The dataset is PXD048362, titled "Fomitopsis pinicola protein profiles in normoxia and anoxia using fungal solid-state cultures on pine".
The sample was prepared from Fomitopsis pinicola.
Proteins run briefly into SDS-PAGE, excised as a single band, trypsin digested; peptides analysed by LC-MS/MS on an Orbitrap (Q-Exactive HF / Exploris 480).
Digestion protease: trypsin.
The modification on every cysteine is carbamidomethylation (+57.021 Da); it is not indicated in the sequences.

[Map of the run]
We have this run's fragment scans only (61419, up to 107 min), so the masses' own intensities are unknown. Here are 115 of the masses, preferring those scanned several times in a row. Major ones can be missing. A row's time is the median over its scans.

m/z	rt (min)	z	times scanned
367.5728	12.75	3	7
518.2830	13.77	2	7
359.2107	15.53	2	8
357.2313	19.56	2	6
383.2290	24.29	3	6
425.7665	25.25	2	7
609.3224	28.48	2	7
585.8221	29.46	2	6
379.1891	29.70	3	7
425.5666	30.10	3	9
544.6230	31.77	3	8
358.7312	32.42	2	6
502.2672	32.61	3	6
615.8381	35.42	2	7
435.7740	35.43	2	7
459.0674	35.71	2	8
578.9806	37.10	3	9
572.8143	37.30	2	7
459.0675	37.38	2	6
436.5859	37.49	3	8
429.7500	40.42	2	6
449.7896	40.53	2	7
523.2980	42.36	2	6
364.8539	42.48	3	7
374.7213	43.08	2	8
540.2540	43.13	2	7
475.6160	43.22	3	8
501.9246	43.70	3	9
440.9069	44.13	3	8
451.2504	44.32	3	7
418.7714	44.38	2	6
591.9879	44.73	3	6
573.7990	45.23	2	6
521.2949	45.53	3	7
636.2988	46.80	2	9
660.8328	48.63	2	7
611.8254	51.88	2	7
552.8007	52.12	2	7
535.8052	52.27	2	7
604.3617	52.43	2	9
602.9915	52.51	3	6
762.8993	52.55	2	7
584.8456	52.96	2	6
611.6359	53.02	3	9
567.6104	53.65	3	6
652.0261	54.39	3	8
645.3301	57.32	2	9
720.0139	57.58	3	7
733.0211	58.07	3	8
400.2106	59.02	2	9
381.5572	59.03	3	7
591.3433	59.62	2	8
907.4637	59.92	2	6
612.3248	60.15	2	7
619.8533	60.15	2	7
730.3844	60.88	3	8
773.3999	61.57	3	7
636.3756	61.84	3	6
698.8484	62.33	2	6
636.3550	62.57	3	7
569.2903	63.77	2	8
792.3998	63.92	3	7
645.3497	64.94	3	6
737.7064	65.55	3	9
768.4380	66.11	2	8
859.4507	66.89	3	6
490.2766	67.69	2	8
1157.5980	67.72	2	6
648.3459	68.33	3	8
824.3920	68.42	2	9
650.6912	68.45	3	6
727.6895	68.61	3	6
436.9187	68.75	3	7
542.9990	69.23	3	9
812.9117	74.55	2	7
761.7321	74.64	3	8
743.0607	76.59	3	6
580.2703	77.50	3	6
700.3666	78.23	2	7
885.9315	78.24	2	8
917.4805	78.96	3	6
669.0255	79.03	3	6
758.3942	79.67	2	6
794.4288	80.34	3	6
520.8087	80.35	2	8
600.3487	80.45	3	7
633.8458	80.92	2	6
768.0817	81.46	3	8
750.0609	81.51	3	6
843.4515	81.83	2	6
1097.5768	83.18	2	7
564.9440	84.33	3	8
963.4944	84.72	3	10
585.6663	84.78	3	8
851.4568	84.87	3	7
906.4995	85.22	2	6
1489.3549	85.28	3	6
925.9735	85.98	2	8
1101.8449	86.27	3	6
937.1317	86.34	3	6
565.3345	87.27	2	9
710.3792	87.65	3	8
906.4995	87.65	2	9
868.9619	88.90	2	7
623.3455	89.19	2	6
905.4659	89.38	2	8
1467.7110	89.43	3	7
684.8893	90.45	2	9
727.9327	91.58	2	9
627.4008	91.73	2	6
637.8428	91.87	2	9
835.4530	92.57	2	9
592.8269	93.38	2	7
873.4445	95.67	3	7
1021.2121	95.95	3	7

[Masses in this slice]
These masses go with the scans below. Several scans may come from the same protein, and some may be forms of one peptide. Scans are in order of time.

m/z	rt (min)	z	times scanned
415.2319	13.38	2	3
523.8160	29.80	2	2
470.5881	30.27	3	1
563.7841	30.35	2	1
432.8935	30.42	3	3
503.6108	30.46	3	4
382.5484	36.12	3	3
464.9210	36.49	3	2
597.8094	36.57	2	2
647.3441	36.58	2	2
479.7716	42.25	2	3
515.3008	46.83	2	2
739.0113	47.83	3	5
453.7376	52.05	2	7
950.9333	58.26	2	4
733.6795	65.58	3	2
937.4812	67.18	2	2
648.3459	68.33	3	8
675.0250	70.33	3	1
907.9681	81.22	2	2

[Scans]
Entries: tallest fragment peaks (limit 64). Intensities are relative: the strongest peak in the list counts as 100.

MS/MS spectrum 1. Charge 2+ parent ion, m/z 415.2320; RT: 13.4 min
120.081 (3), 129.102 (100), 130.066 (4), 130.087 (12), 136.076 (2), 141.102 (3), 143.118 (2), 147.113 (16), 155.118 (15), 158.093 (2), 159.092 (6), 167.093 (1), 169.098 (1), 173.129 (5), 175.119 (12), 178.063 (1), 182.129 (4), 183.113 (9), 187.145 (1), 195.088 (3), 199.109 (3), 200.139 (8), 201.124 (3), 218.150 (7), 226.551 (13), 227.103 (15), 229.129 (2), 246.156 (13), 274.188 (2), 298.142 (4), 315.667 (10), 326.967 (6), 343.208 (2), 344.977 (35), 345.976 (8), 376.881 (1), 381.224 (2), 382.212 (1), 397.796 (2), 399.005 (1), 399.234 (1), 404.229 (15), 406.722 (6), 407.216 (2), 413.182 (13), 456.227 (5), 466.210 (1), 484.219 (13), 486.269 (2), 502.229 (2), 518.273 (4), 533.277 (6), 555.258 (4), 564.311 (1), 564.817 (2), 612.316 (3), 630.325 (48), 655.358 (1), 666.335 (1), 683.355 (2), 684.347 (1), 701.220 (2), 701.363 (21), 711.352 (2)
Peptide: KAPEWAK [0.99]
Fragment ions: 129.10 y1-H2O; 130.09 y1-NH3; 147.11 y1; 159.09 imm(W); 182.13 b2-H2O; 183.11 b2-NH3; 200.14 b2; 201.12 y2-NH3; 218.15 y2; 298.14 internal APE; 315.67 y5 2+; 404.23 y3; 406.72 p-NH3 2+; 413.18 internal PEW; 484.22 internal APEW; 533.28 y4; 612.32 b5; 630.33 y5; 655.36 a6; 666.34 b6-NH3; 683.36 b6; 701.36 y6

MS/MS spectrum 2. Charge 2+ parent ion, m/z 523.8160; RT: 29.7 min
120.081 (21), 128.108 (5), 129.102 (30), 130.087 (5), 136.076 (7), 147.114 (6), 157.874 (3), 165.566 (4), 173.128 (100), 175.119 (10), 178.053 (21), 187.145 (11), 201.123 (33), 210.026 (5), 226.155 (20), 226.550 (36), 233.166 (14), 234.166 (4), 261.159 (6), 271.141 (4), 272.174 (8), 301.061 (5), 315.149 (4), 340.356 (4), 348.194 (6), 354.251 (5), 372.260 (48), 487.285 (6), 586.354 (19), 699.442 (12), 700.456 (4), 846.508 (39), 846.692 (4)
Peptide: TVFIVDPKK [0.95]
Fragment ions: 120.08 imm(F); 129.10 y1-H2O; 130.09 y1-NH3; 147.11 y1; 173.13 a2; 201.12 b2; 226.16 internal PK; 233.17 internal FI-CO; 261.16 internal FI; 348.19 b3; 354.25 y3-H2O; 372.26 y3; 487.29 y4; 586.35 y5; 699.44 y6; 846.51 y7

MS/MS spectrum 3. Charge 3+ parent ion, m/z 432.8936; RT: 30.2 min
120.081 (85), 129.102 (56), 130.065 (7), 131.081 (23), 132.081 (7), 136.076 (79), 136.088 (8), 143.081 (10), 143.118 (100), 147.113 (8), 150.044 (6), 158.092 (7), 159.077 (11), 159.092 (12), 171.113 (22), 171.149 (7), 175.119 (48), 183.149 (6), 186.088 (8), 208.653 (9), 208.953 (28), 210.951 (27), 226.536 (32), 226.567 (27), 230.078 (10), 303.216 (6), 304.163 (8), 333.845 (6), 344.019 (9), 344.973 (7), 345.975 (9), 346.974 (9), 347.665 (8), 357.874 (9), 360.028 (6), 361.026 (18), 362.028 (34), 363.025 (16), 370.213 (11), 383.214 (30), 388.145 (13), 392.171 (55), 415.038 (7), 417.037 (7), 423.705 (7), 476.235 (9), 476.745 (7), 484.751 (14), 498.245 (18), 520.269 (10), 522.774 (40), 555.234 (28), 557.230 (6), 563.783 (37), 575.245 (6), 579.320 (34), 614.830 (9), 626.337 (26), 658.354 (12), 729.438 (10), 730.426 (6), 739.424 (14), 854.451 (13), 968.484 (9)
Peptide: GLSANDLKDHAR [0.99]
Fragment ions: 143.12 a2; 158.09 y1-NH3; 171.11 b2; 175.12 y1; 370.21 y6 2+; 383.21 y3; 388.15 internal SAND; 476.24 y8-NH3 2+; 484.75 y8 2+; 498.25 y4; 520.27 y9 2+; 563.78 y10 2+; 626.34 y5; 739.42 y6; 854.45 y7; 968.48 y8

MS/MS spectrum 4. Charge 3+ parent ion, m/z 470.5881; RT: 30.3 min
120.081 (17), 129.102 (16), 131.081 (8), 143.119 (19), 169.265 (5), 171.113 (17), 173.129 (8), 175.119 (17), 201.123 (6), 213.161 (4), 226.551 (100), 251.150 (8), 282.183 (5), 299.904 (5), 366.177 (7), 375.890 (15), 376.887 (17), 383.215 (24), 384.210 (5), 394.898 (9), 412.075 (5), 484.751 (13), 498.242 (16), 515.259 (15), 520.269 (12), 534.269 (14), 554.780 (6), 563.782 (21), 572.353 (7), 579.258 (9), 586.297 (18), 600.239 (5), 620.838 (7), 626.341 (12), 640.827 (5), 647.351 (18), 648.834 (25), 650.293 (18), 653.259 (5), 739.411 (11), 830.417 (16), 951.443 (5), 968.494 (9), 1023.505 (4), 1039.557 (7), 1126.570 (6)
Against scan 3, the neutral mass is about 113.08 Da heavier. The peaks in common include scan 3's y1, y3, y4, y5, y8, y8 2+, y9 2+ and y10 2+.
Peptide: IGLSANDLKDHAR [0.99]
Fragment ions: 143.12 a2; 171.11 b2; 175.12 y1; 383.22 y3; 484.75 y8 2+; 498.24 y4; 520.27 y9 2+; 554.78 y10-H2O 2+; 563.78 y10 2+; 626.34 y5; 648.83 y12 2+; 968.49 y8; 1126.57 y10

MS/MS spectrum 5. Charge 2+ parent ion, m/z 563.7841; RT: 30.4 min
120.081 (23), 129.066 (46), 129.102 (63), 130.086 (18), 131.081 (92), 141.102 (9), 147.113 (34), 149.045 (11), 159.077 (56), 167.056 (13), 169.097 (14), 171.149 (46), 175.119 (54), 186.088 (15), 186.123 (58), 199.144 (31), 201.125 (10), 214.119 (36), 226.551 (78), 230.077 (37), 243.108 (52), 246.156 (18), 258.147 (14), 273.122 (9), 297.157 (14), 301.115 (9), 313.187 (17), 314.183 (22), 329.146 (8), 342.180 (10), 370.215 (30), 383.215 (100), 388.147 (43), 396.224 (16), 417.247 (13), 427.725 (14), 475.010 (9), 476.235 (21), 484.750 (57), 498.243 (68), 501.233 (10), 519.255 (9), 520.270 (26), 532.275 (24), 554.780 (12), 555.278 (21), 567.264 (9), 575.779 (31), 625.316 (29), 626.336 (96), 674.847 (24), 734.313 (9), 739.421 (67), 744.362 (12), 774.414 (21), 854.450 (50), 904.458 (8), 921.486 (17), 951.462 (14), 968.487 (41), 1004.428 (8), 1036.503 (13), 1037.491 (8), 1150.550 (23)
Compared with scan 3, this peptide measures about 170.11 Da lighter. The peaks in common include that scan's y4, y5, y6, y6 2+, y7, y8, y8 2+ and y9 2+.
Peptide: SANDLKDHAR [0.99]
Fragment ions: 131.08 a2; 159.08 b2; 175.12 y1; 186.09 internal AN; 230.08 internal ND; 246.16 y2; 273.12 b3; 301.12 internal AND; 370.22 y6 2+; 383.22 y3; 388.15 b4; 427.73 y7 2+; 476.24 y8-NH3 2+; 484.75 y8 2+; 498.24 y4; 501.23 b5; 520.27 y9 2+; 554.78 p-H2O 2+; 626.34 y5; 739.42 y6; 854.45 y7; 951.46 y8-NH3; 968.49 y8

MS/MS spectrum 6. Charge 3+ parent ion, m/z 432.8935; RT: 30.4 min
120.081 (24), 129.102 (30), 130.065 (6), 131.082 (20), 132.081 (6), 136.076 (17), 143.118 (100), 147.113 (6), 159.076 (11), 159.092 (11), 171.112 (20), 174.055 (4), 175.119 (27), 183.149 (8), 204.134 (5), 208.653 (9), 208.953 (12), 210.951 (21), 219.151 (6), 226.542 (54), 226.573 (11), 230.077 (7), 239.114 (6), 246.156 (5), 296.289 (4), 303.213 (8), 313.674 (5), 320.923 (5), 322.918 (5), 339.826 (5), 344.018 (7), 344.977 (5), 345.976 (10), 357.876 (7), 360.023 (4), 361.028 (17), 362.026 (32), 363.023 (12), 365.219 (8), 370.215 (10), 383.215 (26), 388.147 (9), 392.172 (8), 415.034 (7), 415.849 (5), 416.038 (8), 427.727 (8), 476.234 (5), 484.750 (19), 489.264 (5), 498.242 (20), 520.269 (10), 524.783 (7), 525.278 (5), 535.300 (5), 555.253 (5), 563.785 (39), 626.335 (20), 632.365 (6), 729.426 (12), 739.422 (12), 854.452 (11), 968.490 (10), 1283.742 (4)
The same precursor as scan 3 and at about the same time. The peaks in common include scan 3's y5, y6, y6 2+, y7, y8, y8 2+, y9 2+ and y10 2+.
Peptide: GLSANDLKDHAR [0.99]
Fragment ions: 131.08 internal SA-CO; 143.12 a2; 159.08 internal SA; 171.11 b2; 175.12 y1; 230.08 internal ND; 246.16 y2; 313.67 y5 2+; 370.22 y6 2+; 383.22 y3; 388.15 internal SAND; 427.73 y7 2+; 476.23 y8-NH3 2+; 484.75 y8 2+; 498.24 y4; 520.27 y9 2+; 563.79 y10 2+; 626.34 y5; 739.42 y6; 854.45 y7; 968.49 y8

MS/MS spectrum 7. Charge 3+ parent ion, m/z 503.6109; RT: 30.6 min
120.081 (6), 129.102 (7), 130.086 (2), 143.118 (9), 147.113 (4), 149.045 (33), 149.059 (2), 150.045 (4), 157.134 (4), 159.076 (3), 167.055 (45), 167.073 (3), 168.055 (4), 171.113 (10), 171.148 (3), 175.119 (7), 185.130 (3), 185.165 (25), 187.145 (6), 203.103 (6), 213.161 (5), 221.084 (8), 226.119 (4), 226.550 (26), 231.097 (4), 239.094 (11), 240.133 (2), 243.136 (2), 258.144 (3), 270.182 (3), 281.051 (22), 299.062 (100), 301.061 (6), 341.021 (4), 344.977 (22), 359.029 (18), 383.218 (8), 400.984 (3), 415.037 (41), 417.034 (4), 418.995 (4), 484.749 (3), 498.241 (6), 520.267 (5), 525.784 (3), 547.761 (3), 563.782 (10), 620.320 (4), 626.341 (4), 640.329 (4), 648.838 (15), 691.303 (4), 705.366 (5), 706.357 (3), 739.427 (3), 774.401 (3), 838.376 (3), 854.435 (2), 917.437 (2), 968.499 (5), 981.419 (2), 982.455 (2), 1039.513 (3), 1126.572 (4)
Compared with scan 4, the neutral mass is about 99.07 Da heavier. Shared peaks include that scan's y4, y5, y8, y8 2+, y9 2+, y10, y10 2+ and y12 2+. Shifted by that mass: that scan's b2 to 270.18 (b3 here).
Peptide: VIGLSANDLKDHAR [0.99]
Fragment ions: 175.12 y1; 185.17 a2; 213.16 b2; 240.13 internal GLS-H2O; 258.14 internal GLS; 270.18 b3; 383.22 y3; 484.75 y8 2+; 498.24 y4; 520.27 y9 2+; 563.78 y10 2+; 620.32 y11 2+; 626.34 y5; 640.33 y12-NH3 2+; 648.84 y12 2+; 705.37 y13 2+; 739.43 y6; 854.44 y7; 968.50 y8; 1039.51 y9; 1126.57 y10

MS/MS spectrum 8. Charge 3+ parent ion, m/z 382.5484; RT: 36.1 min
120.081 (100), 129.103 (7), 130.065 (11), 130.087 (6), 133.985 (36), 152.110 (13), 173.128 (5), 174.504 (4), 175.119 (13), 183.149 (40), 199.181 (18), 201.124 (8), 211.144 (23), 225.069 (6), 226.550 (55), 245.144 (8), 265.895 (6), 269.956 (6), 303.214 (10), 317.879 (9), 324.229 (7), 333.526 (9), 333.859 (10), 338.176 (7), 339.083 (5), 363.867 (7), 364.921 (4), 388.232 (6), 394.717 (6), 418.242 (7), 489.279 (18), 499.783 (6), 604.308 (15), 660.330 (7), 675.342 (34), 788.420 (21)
Peptide: FPIIADADRK [0.99]
Fragment ions: 120.08 imm(F); 129.10 y1-H2O; 130.09 y1-NH3; 152.11 y2 2+; 183.15 internal PI-CO; 211.14 internal PI; 245.14 y4 2+; 303.21 y2; 324.23 internal PII; 333.53 y9 3+; 333.86 y9 3+ iso1; 338.18 y6 2+; 394.72 y7 2+; 418.24 y3; 489.28 y4; 499.78 y9 2+; 604.31 y5; 675.34 y6; 788.42 y7

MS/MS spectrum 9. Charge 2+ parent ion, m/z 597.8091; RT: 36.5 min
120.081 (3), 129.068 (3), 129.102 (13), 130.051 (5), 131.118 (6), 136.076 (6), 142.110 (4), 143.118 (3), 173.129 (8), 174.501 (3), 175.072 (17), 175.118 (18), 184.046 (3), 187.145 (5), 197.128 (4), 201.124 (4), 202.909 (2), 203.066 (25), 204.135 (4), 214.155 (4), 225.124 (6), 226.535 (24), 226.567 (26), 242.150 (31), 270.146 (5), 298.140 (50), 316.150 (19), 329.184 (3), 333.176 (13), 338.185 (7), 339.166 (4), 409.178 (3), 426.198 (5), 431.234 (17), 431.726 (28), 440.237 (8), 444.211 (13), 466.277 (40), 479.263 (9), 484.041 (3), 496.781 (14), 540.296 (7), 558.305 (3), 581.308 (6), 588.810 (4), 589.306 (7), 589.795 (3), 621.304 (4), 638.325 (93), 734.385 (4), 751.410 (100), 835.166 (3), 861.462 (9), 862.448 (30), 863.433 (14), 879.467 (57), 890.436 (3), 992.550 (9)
Peptide: DSLQLGDKYR [0.99]
Fragment ions: 136.08 imm(Y); 173.13 internal SL-CO; 175.07 a2; 175.12 y1; 201.12 internal SL; 203.07 b2; 214.16 internal LQ-CO; 242.15 internal LQ; 298.14 b3-H2O; 316.15 b3; 329.18 internal SLQ; 338.19 y2; 426.20 b4-H2O; 431.23 y7-H2O 2+; 431.73 y7-NH3 2+; 440.24 y7 2+; 444.21 b4; 466.28 y3; 496.78 y8 2+; 540.30 y9 2+; 581.31 y4; 588.81 p-H2O 2+; 621.30 y5-NH3; 638.33 y5; 734.39 y6-NH3; 751.41 y6; 861.46 y7-H2O; 862.45 y7-NH3; 879.47 y7; 992.55 y8

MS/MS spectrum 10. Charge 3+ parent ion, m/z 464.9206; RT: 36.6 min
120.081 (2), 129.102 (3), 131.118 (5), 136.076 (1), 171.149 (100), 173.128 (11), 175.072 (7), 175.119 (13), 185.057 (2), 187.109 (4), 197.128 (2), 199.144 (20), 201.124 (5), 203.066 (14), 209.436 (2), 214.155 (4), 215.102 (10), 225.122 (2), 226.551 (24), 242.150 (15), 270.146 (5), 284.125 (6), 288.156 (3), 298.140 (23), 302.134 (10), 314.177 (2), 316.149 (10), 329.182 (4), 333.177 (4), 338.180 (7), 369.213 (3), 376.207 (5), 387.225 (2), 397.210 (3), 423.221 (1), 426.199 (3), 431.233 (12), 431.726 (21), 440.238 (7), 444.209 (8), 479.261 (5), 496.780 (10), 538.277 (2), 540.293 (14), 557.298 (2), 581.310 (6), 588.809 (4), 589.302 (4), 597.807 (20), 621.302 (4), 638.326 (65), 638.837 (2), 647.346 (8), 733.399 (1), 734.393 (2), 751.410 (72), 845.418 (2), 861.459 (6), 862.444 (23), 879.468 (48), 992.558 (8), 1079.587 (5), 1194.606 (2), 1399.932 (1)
Compared with scan 9, this peptide measures about 198.14 Da heavier. Shared peaks include that scan's y4, y5, y6, y7, y7 2+, y8, y8 2+ and y9 2+.
Peptide: VVDSLQLGDKYR [0.99]
Fragment ions: 136.08 imm(Y); 171.15 a2; 173.13 internal SL-CO; 175.07 internal DS-CO; 175.12 y1; 185.06 internal DS-H2O; 187.11 internal VD-CO; 199.14 b2; 201.12 internal SL; 203.07 internal DS; 214.16 internal LQ-CO; 215.10 internal VD; 242.15 internal LQ; 284.13 internal VDS-H2O; 298.14 internal DSL-H2O; 302.13 internal VDS; 314.18 b3; 316.15 internal DSL; 329.18 internal SLQ; 338.18 y2; 376.21 y6 2+; 431.23 y7-H2O 2+; 431.73 y7-NH3 2+; 440.24 y7 2+; 444.21 internal DSLQ; 496.78 y8 2+; 540.29 y9 2+; 581.31 y4; 588.81 y10-H2O 2+; 589.30 y10-NH3 2+; 597.81 y10 2+; 621.30 y5-NH3; 638.33 y5; 638.84 y11-NH3 2+; 647.35 y11 2+; 733.40 y6-H2O; 734.39 y6-NH3; 751.41 y6; 861.46 y7-H2O; 862.44 y7-NH3; 879.47 y7; 992.56 y8; 1079.59 y9; 1194.61 y10

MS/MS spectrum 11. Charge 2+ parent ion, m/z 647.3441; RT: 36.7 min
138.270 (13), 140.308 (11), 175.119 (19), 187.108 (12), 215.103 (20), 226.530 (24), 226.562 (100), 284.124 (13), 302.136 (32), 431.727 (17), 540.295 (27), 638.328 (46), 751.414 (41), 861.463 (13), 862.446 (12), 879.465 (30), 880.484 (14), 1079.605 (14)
Against scan 10, this peptide measures about 99.07 Da lighter. Recurring here: that scan's y1, y5, y6, y7, y9 and y9 2+.
Peptide: VDSLQLGDKYR [0.99]
Fragment ions: 175.12 y1; 187.11 a2; 215.10 b2; 284.12 b3-H2O; 302.14 b3; 431.73 y7-NH3 2+; 540.30 y9 2+; 638.33 y5; 751.41 y6; 861.46 y7-H2O; 862.45 y7-NH3; 879.47 y7; 1079.61 y9

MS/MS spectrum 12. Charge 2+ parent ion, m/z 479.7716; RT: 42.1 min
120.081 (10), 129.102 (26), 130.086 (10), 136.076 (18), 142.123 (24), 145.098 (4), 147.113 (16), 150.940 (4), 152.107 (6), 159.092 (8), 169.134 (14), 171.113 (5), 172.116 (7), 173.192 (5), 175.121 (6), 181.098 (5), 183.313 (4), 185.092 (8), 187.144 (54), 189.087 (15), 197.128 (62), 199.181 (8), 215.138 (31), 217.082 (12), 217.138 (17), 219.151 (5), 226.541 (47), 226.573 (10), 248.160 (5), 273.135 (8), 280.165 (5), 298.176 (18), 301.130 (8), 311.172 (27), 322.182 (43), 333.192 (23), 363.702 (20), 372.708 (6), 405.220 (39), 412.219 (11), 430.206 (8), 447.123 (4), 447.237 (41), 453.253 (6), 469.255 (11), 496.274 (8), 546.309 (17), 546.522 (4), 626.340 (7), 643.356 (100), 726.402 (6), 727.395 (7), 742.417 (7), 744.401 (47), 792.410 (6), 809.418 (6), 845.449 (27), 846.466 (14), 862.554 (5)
Peptide: ITTPVNWK [0.99]
Fragment ions: 129.10 y1-H2O; 130.09 y1-NH3; 147.11 y1; 159.09 imm(W); 187.14 a2; 197.13 b2-H2O; 215.14 b2; 273.14 internal NW-CO; 298.18 b3-H2O; 301.13 internal NW; 311.17 internal PVN; 322.18 y5 2+; 333.19 y2; 363.70 y6-H2O 2+; 372.71 y6 2+; 412.22 internal TPVN; 430.21 y3-NH3; 447.24 y3; 546.31 y4; 626.34 b6; 643.36 y5; 726.40 y6-H2O; 744.40 y6; 845.45 y7

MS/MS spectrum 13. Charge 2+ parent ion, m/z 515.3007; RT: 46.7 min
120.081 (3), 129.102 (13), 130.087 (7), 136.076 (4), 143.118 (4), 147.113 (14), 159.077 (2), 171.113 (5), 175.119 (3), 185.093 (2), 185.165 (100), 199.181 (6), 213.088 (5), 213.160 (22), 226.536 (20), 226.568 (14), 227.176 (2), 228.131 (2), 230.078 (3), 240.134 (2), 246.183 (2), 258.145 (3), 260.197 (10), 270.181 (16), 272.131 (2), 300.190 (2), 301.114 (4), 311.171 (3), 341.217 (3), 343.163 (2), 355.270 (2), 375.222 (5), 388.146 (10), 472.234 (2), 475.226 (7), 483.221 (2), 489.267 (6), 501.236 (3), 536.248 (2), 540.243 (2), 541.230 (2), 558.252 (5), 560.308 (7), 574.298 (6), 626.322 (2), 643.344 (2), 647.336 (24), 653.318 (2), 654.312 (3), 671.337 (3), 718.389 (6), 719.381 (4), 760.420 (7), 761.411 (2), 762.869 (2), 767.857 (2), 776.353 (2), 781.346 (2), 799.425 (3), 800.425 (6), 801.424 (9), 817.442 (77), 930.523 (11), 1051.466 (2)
Relative to scan 7, the neutral mass is about 479.22 Da lighter. Recurring here: scan 7's b2 and b3. Shifted by that mass: that scan's y5 to 147.11 (y1 here), y6 to 260.20 (y2 here), y8 to 489.27 (y4 here), y10 to 647.34 (y6 here).
Peptide: VIGLSANDLK [0.99]
Fragment ions: 129.10 y1-H2O; 130.09 y1-NH3; 143.12 internal IG-CO; 147.11 y1; 159.08 internal SA; 171.11 internal IG; 185.17 a2; 213.16 b2; 230.08 internal ND; 240.13 internal GLS-H2O; 258.15 internal GLS; 260.20 y2; 270.18 b3; 301.11 internal AND; 343.16 internal NDL; 375.22 y3; 388.15 internal SAND; 489.27 y4; 560.31 y5; 647.34 y6; 760.42 y7; 799.43 y8-H2O; 817.44 y8; 930.52 y9
Likely interfering peptide: LLNLVGENR/2 at m/z 514.30, with 175.12 y1; 227.18 b2; 341.22 b3; 475.23 y4; 574.30 y5; 801.42 y7

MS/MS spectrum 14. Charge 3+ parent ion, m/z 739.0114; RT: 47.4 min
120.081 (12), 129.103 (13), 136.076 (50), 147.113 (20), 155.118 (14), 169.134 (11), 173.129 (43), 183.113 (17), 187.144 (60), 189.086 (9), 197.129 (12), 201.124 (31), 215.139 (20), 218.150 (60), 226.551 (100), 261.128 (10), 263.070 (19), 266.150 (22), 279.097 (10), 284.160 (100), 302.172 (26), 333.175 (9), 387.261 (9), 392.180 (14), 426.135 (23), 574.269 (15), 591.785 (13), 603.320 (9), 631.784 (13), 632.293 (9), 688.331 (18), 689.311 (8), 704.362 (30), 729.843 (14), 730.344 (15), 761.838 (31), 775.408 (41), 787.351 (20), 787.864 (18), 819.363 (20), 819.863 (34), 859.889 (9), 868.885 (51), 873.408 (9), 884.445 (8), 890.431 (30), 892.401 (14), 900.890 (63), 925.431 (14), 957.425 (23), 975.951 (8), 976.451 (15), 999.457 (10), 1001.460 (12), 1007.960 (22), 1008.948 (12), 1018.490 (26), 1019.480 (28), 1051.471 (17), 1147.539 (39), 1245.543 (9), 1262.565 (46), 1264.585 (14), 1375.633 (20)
Peptide: ISTLYDM[Oxidation]LDEQDATNRDAK [0.99]
Fragment ions: 129.10 y1-H2O; 136.08 imm(Y); 147.11 y1; 173.13 a2; 183.11 b2-H2O; 187.14 internal TL-CO; 189.09 internal ST; 197.13 internal TL-H2O; 201.12 b2; 215.14 internal TL; 218.15 y2; 261.13 internal M[Oxidation]L; 263.07 internal DM[Oxidation]; 279.10 internal YD; 284.16 b3-H2O; 302.17 b3; 333.18 y3; 392.18 internal LYD; 426.14 internal YDM[Oxidation]; 574.27 y10 2+; 603.32 y5; 631.78 y11 2+; 688.33 y12 2+; 704.36 y6; 729.84 y13-CH4SO 2+; 730.34 y13-CH4SO 2+ iso1; 761.84 y13 2+; 775.41 y7; 819.36 y14 2+; 819.86 y14 2+ iso1; 868.89 y15-CH4SO 2+; 873.41 y8-NH3; 890.43 y8; 900.89 y15 2+; 925.43 y16-CH4SO 2+; 957.43 y16 2+; 975.95 y17-CH4SO 2+; 976.45 y17-CH4SO 2+ iso1; 999.46 b17 2+; 1001.46 y9-NH3; 1007.96 y17 2+; 1018.49 y9; 1051.47 y18 2+; 1147.54 y10; 1245.54 y11-NH3; 1262.57 y11; 1375.63 y12

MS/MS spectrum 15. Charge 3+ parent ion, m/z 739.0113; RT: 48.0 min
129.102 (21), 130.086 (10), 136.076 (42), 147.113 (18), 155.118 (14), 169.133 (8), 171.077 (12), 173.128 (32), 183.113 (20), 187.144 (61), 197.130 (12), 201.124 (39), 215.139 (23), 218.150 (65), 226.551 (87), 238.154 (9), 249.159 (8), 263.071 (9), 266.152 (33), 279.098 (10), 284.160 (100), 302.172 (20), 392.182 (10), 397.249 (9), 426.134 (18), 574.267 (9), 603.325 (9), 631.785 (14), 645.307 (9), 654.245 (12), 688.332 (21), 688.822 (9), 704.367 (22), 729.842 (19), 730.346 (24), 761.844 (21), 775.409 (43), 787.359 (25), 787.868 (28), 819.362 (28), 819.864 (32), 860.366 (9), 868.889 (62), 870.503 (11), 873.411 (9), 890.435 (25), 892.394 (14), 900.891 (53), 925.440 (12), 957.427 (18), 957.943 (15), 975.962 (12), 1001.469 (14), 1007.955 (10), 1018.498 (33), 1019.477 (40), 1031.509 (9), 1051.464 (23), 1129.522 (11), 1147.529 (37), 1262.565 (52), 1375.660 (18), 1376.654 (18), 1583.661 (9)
The same precursor as scan 14. Recurring here: scan 14's y12, y12 2+, y13 2+, y14 2+, y15 2+, y16 2+, y17 2+ and y18 2+.
Peptide: ISTLYDM[Oxidation]LDEQDATNRDAK [0.99]
Fragment ions: 129.10 y1-H2O; 130.09 y1-NH3; 136.08 imm(Y); 147.11 y1; 173.13 a2; 183.11 b2-H2O; 187.14 internal TL-CO; 197.13 internal TL-H2O; 201.12 b2; 215.14 internal TL; 218.15 y2; 263.07 internal DM[Oxidation]; 279.10 internal YD; 284.16 b3-H2O; 302.17 b3; 392.18 internal LYD; 397.25 b4-H2O; 426.13 internal YDM[Oxidation]; 574.27 y10 2+; 603.33 y5; 631.79 y11 2+; 688.33 y12 2+; 704.37 y6; 729.84 y13-CH4SO 2+; 730.35 y13-CH4SO 2+ iso1; 761.84 y13 2+; 775.41 y7; 787.36 y14-CH4SO 2+; 819.36 y14 2+; 819.86 y14 2+ iso1; 868.89 y15-CH4SO 2+; 873.41 y8-NH3; 890.44 y8; 900.89 y15 2+; 957.43 y16 2+; 975.96 y17-CH4SO 2+; 1001.47 y9-NH3; 1007.96 y17 2+; 1018.50 y9; 1019.48 y18-CH4SO 2+; 1051.46 y18 2+; 1129.52 y10-H2O; 1147.53 y10; 1262.57 y11; 1375.66 y12; 1376.65 y12 iso1

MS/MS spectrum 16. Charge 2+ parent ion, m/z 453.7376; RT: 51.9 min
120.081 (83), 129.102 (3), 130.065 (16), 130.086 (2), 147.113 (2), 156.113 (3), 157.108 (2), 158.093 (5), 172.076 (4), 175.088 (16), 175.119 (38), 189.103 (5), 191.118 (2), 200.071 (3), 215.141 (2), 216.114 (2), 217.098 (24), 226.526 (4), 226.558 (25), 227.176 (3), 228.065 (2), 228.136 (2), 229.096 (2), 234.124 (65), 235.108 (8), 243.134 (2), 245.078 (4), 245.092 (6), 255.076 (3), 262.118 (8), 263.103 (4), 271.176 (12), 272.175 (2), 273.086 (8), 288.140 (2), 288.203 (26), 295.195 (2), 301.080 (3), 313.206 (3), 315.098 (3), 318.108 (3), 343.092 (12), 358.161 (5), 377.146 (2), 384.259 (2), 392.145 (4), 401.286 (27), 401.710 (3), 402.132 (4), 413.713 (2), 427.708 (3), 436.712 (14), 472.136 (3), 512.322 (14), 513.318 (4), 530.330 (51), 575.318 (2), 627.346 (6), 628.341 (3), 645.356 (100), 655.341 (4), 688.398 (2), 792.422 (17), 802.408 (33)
Peptide: NFDEILR [0.99]
Fragment ions: 120.08 imm(F); 157.11 y1-H2O; 158.09 y1-NH3; 175.12 y1; 215.14 internal EI-CO; 227.18 internal IL; 234.12 a2; 235.11 internal FD-CO; 243.13 internal EI; 245.08 internal DE; 245.09 b2-NH3; 262.12 b2; 263.10 internal FD; 271.18 y2-NH3; 288.20 y2; 358.16 internal DEI; 377.15 b3; 384.26 y3-NH3; 392.15 internal FDE; 401.29 y3; 512.32 y4-H2O; 530.33 y4; 627.35 y5-H2O; 645.36 y5; 792.42 y6

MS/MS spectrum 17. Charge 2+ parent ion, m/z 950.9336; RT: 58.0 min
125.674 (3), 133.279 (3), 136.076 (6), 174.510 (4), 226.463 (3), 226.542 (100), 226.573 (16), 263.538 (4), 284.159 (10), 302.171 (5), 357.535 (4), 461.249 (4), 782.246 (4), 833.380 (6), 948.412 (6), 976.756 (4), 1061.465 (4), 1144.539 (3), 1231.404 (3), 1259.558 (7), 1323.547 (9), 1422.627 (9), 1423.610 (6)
Compared with scan 15, the neutral mass is about 314.16 Da lighter. Recurring here: that scan's b3. Moved by the same mass: that scan's y7 to 461.25 (y4 here), y10 to 833.38 (y7 here), y11 to 948.41 (y8 here).
Peptide: ISTLYDM[Oxidation]LDEQDATNR [0.90]
Fragment ions: 136.08 imm(Y); 284.16 b3-H2O; 302.17 b3; 461.25 y4; 833.38 y7; 948.41 y8; 1259.56 y11-CH4SO; 1323.55 y11; 1422.63 b12-H2O; 1423.61 b12-NH3

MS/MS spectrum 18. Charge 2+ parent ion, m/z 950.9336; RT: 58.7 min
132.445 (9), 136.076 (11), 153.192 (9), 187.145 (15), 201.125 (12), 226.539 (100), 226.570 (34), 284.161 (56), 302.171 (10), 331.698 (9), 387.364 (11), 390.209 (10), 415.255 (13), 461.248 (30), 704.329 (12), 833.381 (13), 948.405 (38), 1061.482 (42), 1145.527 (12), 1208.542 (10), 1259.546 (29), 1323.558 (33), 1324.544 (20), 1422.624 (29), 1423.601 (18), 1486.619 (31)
Same precursor as scan 17. Shared peaks include that scan's b3, y4, y7, y8 and y11.
Peptide: ISTLYDM[Oxidation]LDEQDATNR [0.99]
Fragment ions: 136.08 imm(Y); 201.13 b2; 284.16 b3-H2O; 302.17 b3; 390.21 y3; 415.26 b4; 461.25 y4; 704.33 y6; 833.38 y7; 948.41 y8; 1061.48 y9; 1208.54 y10; 1259.55 y11-CH4SO; 1323.56 y11; 1422.62 b12-H2O; 1423.60 b12-NH3; 1486.62 y12

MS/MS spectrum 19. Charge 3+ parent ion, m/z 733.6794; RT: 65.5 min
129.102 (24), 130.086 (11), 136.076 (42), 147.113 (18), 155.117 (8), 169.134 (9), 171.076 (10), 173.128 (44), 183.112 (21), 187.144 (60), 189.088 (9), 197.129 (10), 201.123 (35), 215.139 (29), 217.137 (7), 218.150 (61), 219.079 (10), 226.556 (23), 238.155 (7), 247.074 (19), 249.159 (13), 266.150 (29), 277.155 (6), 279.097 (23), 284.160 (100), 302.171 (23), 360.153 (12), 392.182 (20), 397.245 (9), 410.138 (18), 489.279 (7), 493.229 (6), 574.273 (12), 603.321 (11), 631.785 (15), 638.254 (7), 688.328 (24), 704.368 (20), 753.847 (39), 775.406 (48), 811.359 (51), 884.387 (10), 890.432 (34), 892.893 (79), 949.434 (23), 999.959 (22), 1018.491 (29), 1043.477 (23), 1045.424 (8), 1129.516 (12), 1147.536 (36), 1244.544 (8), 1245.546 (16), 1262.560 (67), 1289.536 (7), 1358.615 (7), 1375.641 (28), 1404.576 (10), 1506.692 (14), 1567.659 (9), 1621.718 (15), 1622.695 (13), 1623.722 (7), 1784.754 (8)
Compared with scan 15, this peptide measures about 16.00 Da lighter. Recurring here: that scan's y8, y9, y10, y10 2+, y11, y11 2+, y12 and y12 2+. Moved by the same mass, divided by the ion's charge: that scan's y13 2+ to 753.85, y14 2+ to 811.36, y15 2+ to 892.89, y16 2+ to 949.43, y17 2+ to 999.96.
Peptide: ISTLYDMLDEQDATNRDAK [0.99]
Fragment ions: 129.10 y1-H2O; 130.09 y1-NH3; 136.08 imm(Y); 147.11 y1; 171.08 internal ST-H2O; 173.13 a2; 183.11 b2-H2O; 187.14 internal TL-CO; 189.09 internal ST; 197.13 internal TL-H2O; 201.12 b2; 215.14 internal TL; 218.15 y2; 219.08 internal DM-CO; 247.07 internal DM; 249.16 internal LY-CO; 277.16 internal LY; 279.10 internal YD; 284.16 b3-H2O; 302.17 b3; 392.18 internal LYD; 397.25 b4-H2O; 410.14 internal YDM; 489.28 y4; 493.23 internal TLYD; 574.27 y10 2+; 603.32 y5; 631.79 y11 2+; 688.33 y12 2+; 704.37 y6; 753.85 y13 2+; 775.41 y7; 811.36 y14 2+; 884.39 y15-NH3 2+; 890.43 y8; 892.89 y15 2+; 949.43 y16 2+; 999.96 y17 2+; 1018.49 y9; 1043.48 y18 2+; 1129.52 y10-H2O; 1147.54 y10; 1244.54 y11-H2O; 1245.55 y11-NH3; 1262.56 y11; 1358.62 y12-NH3; 1375.64 y12; 1506.69 y13; 1621.72 y14

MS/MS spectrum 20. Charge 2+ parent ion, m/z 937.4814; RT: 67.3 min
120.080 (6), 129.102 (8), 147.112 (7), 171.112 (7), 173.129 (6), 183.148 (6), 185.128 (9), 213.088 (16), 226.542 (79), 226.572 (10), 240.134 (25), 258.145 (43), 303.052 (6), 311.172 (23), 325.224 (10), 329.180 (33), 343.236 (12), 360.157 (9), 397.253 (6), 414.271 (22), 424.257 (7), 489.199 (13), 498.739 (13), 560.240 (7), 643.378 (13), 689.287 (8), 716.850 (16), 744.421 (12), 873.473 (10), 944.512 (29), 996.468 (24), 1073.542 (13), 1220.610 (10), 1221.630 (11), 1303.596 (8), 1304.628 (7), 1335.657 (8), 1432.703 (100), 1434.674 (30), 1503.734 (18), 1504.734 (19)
Peptide: LGSIAPDFEAETTQGPIK [0.99]
Fragment ions: 120.08 imm(F); 129.10 y1-H2O; 147.11 y1; 171.11 b2; 185.13 internal IA; 213.09 internal PD; 240.13 b3-H2O; 258.15 b3; 329.18 internal GSIA; 360.16 internal PDF; 414.27 y4; 424.26 b5-H2O; 489.20 internal PDFE; 643.38 y6; 716.85 y13 2+; 744.42 y7; 873.47 y8; 944.51 y9; 1073.54 y10; 1220.61 y11; 1335.66 y12; 1432.70 y13; 1503.73 y14; 1504.73 y14 iso1

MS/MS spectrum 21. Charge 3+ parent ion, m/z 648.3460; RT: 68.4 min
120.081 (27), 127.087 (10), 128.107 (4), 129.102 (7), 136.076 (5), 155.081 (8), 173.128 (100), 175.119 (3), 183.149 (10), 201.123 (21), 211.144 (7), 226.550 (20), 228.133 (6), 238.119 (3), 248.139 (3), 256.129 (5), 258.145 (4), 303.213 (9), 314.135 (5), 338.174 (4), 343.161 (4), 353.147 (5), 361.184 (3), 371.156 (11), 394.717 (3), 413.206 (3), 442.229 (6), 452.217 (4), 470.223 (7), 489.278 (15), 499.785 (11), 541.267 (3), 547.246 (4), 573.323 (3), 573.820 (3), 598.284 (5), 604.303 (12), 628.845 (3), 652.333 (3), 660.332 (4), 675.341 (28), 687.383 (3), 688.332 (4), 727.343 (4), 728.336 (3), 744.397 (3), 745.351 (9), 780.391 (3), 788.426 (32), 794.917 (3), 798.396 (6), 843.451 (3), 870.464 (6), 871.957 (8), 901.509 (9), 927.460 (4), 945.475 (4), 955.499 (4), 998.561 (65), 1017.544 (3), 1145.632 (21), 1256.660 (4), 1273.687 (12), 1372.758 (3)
Compared with scan 8, this peptide measures about 797.39 Da heavier. The peaks in common include scan 8's y2, y4, y5, y6, y6 2+, y7, y7 2+ and y9 2+.
Peptide: TVGPTDVQFPIIADADRK [0.99]
Fragment ions: 120.08 imm(F); 127.09 internal GP-CO; 129.10 y1-H2O; 155.08 internal GP; 173.13 a2; 183.15 internal PI-CO; 201.12 b2; 211.14 internal PI; 228.13 internal VQ; 238.12 internal GPT-H2O; 256.13 internal GPT; 258.15 b3; 303.21 y2; 314.14 internal PTD; 338.17 y6 2+; 343.16 internal DVQ; 371.16 internal GPTD; 394.72 y7 2+; 413.21 internal PTDV; 489.28 y4; 499.79 y9 2+; 573.32 y10 2+; 573.82 y10 2+ iso1; 604.30 y5; 652.33 b7-H2O; 675.34 y6; 688.33 internal PTDVQF; 744.40 y13 2+; 780.39 b8-H2O; 788.43 y7; 794.92 y14 2+; 798.40 b8; 843.45 y15 2+; 871.96 y16 2+; 901.51 y8; 927.46 b9-H2O; 945.48 b9; 998.56 y9; 1145.63 y10; 1256.66 y11-NH3; 1273.69 y11; 1372.76 y12

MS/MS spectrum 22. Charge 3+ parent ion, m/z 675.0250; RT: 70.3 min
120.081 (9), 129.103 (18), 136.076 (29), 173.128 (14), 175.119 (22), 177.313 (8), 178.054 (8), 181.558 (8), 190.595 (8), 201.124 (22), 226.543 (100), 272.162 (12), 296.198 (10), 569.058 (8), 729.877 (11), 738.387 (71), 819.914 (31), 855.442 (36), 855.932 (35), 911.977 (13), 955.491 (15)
Peptide: LSIAYPASTGRNFDEILR [0.90]
Fragment ions: 120.08 imm(F); 136.08 imm(Y); 173.13 a2; 175.12 y1; 201.12 b2; 272.16 internal SIA; 296.20 b3-H2O; 729.88 y13-NH3 2+; 738.39 y13 2+; 819.91 y14 2+; 855.44 y15 2+; 911.98 y16 2+; 955.49 y17 2+

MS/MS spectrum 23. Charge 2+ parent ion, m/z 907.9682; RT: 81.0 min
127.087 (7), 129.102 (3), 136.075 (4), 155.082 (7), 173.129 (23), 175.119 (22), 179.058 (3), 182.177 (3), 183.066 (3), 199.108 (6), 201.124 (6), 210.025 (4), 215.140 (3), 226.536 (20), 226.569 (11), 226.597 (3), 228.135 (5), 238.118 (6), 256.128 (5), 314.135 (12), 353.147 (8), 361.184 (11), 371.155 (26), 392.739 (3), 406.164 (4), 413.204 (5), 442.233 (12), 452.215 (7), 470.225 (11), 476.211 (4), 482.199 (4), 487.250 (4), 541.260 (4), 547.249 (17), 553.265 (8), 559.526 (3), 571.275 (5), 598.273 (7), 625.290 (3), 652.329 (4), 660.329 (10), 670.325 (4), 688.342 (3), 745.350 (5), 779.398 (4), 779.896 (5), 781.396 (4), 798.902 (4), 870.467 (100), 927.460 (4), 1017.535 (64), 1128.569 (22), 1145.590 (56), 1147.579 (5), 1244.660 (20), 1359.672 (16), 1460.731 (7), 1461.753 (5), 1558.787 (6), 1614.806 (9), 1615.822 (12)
Against scan 21, this peptide measures about 128.09 Da lighter. Shared peaks include scan 21's b2. Moved by the same mass: that scan's y2 to 175.12 (y1 here), y4 to 361.18 (y3 here), y5 to 476.21 (y4 here), y6 to 547.25 (y5 here), y7 to 660.33 (y6 here).
Peptide: TVGPTDVQFPIIADADR [0.99]
Fragment ions: 127.09 internal GP-CO; 155.08 internal GP; 173.13 a2; 175.12 y1; 199.11 internal PT; 201.12 b2; 228.14 internal VQ; 238.12 internal GPT-H2O; 256.13 internal GPT; 314.14 internal PTD; 361.18 y3; 371.16 internal GPTD; 413.20 internal PTDV; 476.21 y4; 541.26 internal PTDVQ; 547.25 y5; 553.27 b6-H2O; 571.28 b6; 652.33 b7-H2O; 660.33 y6; 779.40 y14 2+; 779.90 y14 2+ iso1; 798.90 y15-H2O 2+; 870.47 y8; 927.46 b9-H2O; 1017.54 y9; 1128.57 y10-NH3; 1145.59 y10; 1244.66 y11; 1359.67 y12; 1460.73 y13; 1614.81 y15; 1615.82 y15 iso1

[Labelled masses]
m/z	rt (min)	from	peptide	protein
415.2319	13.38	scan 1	KAPEWAK	Thioredoxin domain-containing protein (S8DRG3)
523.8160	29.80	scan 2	TVFIVDPKK	Thioredoxin domain-containing protein (S8DRG3)
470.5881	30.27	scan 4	IGLSANDLKDHAR	Thioredoxin domain-containing protein (S8DRG3)
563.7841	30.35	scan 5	SANDLKDHAR	Thioredoxin domain-containing protein (S8DRG3)
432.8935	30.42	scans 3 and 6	GLSANDLKDHAR	Thioredoxin domain-containing protein (S8DRG3)
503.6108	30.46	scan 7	VIGLSANDLKDHAR	Thioredoxin domain-containing protein (S8DRG3)
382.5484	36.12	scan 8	FPIIADADRK	Thioredoxin domain-containing protein (S8DRG3)
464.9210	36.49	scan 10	VVDSLQLGDKYR	Thioredoxin domain-containing protein (S8DRG3)
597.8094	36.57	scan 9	DSLQLGDKYR	Thioredoxin domain-containing protein (S8DRG3)
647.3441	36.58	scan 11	VDSLQLGDKYR	Thioredoxin domain-containing protein (S8DRG3)
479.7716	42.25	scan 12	ITTPVNWK	Thioredoxin domain-containing protein (S8DRG3)
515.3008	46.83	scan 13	VIGLSANDLK	Thioredoxin domain-containing protein (S8DRG3)
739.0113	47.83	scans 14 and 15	ISTLYDM[Oxidation]LDEQDATNRDAK	Thioredoxin domain-containing protein (S8DRG3)
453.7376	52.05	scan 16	NFDEILR	Thioredoxin domain-containing protein (S8DRG3)
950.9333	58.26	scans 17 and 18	ISTLYDM[Oxidation]LDEQDATNR	Thioredoxin domain-containing protein (S8DRG3)
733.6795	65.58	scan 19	ISTLYDMLDEQDATNRDAK	Thioredoxin domain-containing protein (S8DRG3)
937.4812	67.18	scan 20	LGSIAPDFEAETTQGPIK	Thioredoxin domain-containing protein (S8DRG3)
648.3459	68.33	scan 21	TVGPTDVQFPIIADADRK	Thioredoxin domain-containing protein (S8DRG3)
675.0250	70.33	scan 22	LSIAYPASTGRNFDEILR	Thioredoxin domain-containing protein (S8DRG3)
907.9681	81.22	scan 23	TVGPTDVQFPIIADADR	Thioredoxin domain-containing protein (S8DRG3)

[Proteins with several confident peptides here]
- Scans 1, 2, 3, 4, 5, 6, 7, 8, 9, 10, 11, 12, 13, 14, 15, 16, 17, 18, 19, 20, 21, 22 and 23: 19 peptides of Thioredoxin domain-containing protein (FOMPIDRAFT_1025585, S8DRG3, Fomitopsis schrenkii). These scans cover residues 7-24, 57-63, 68-81, 93-129, 137-145 and 149-186 of its 224 residues.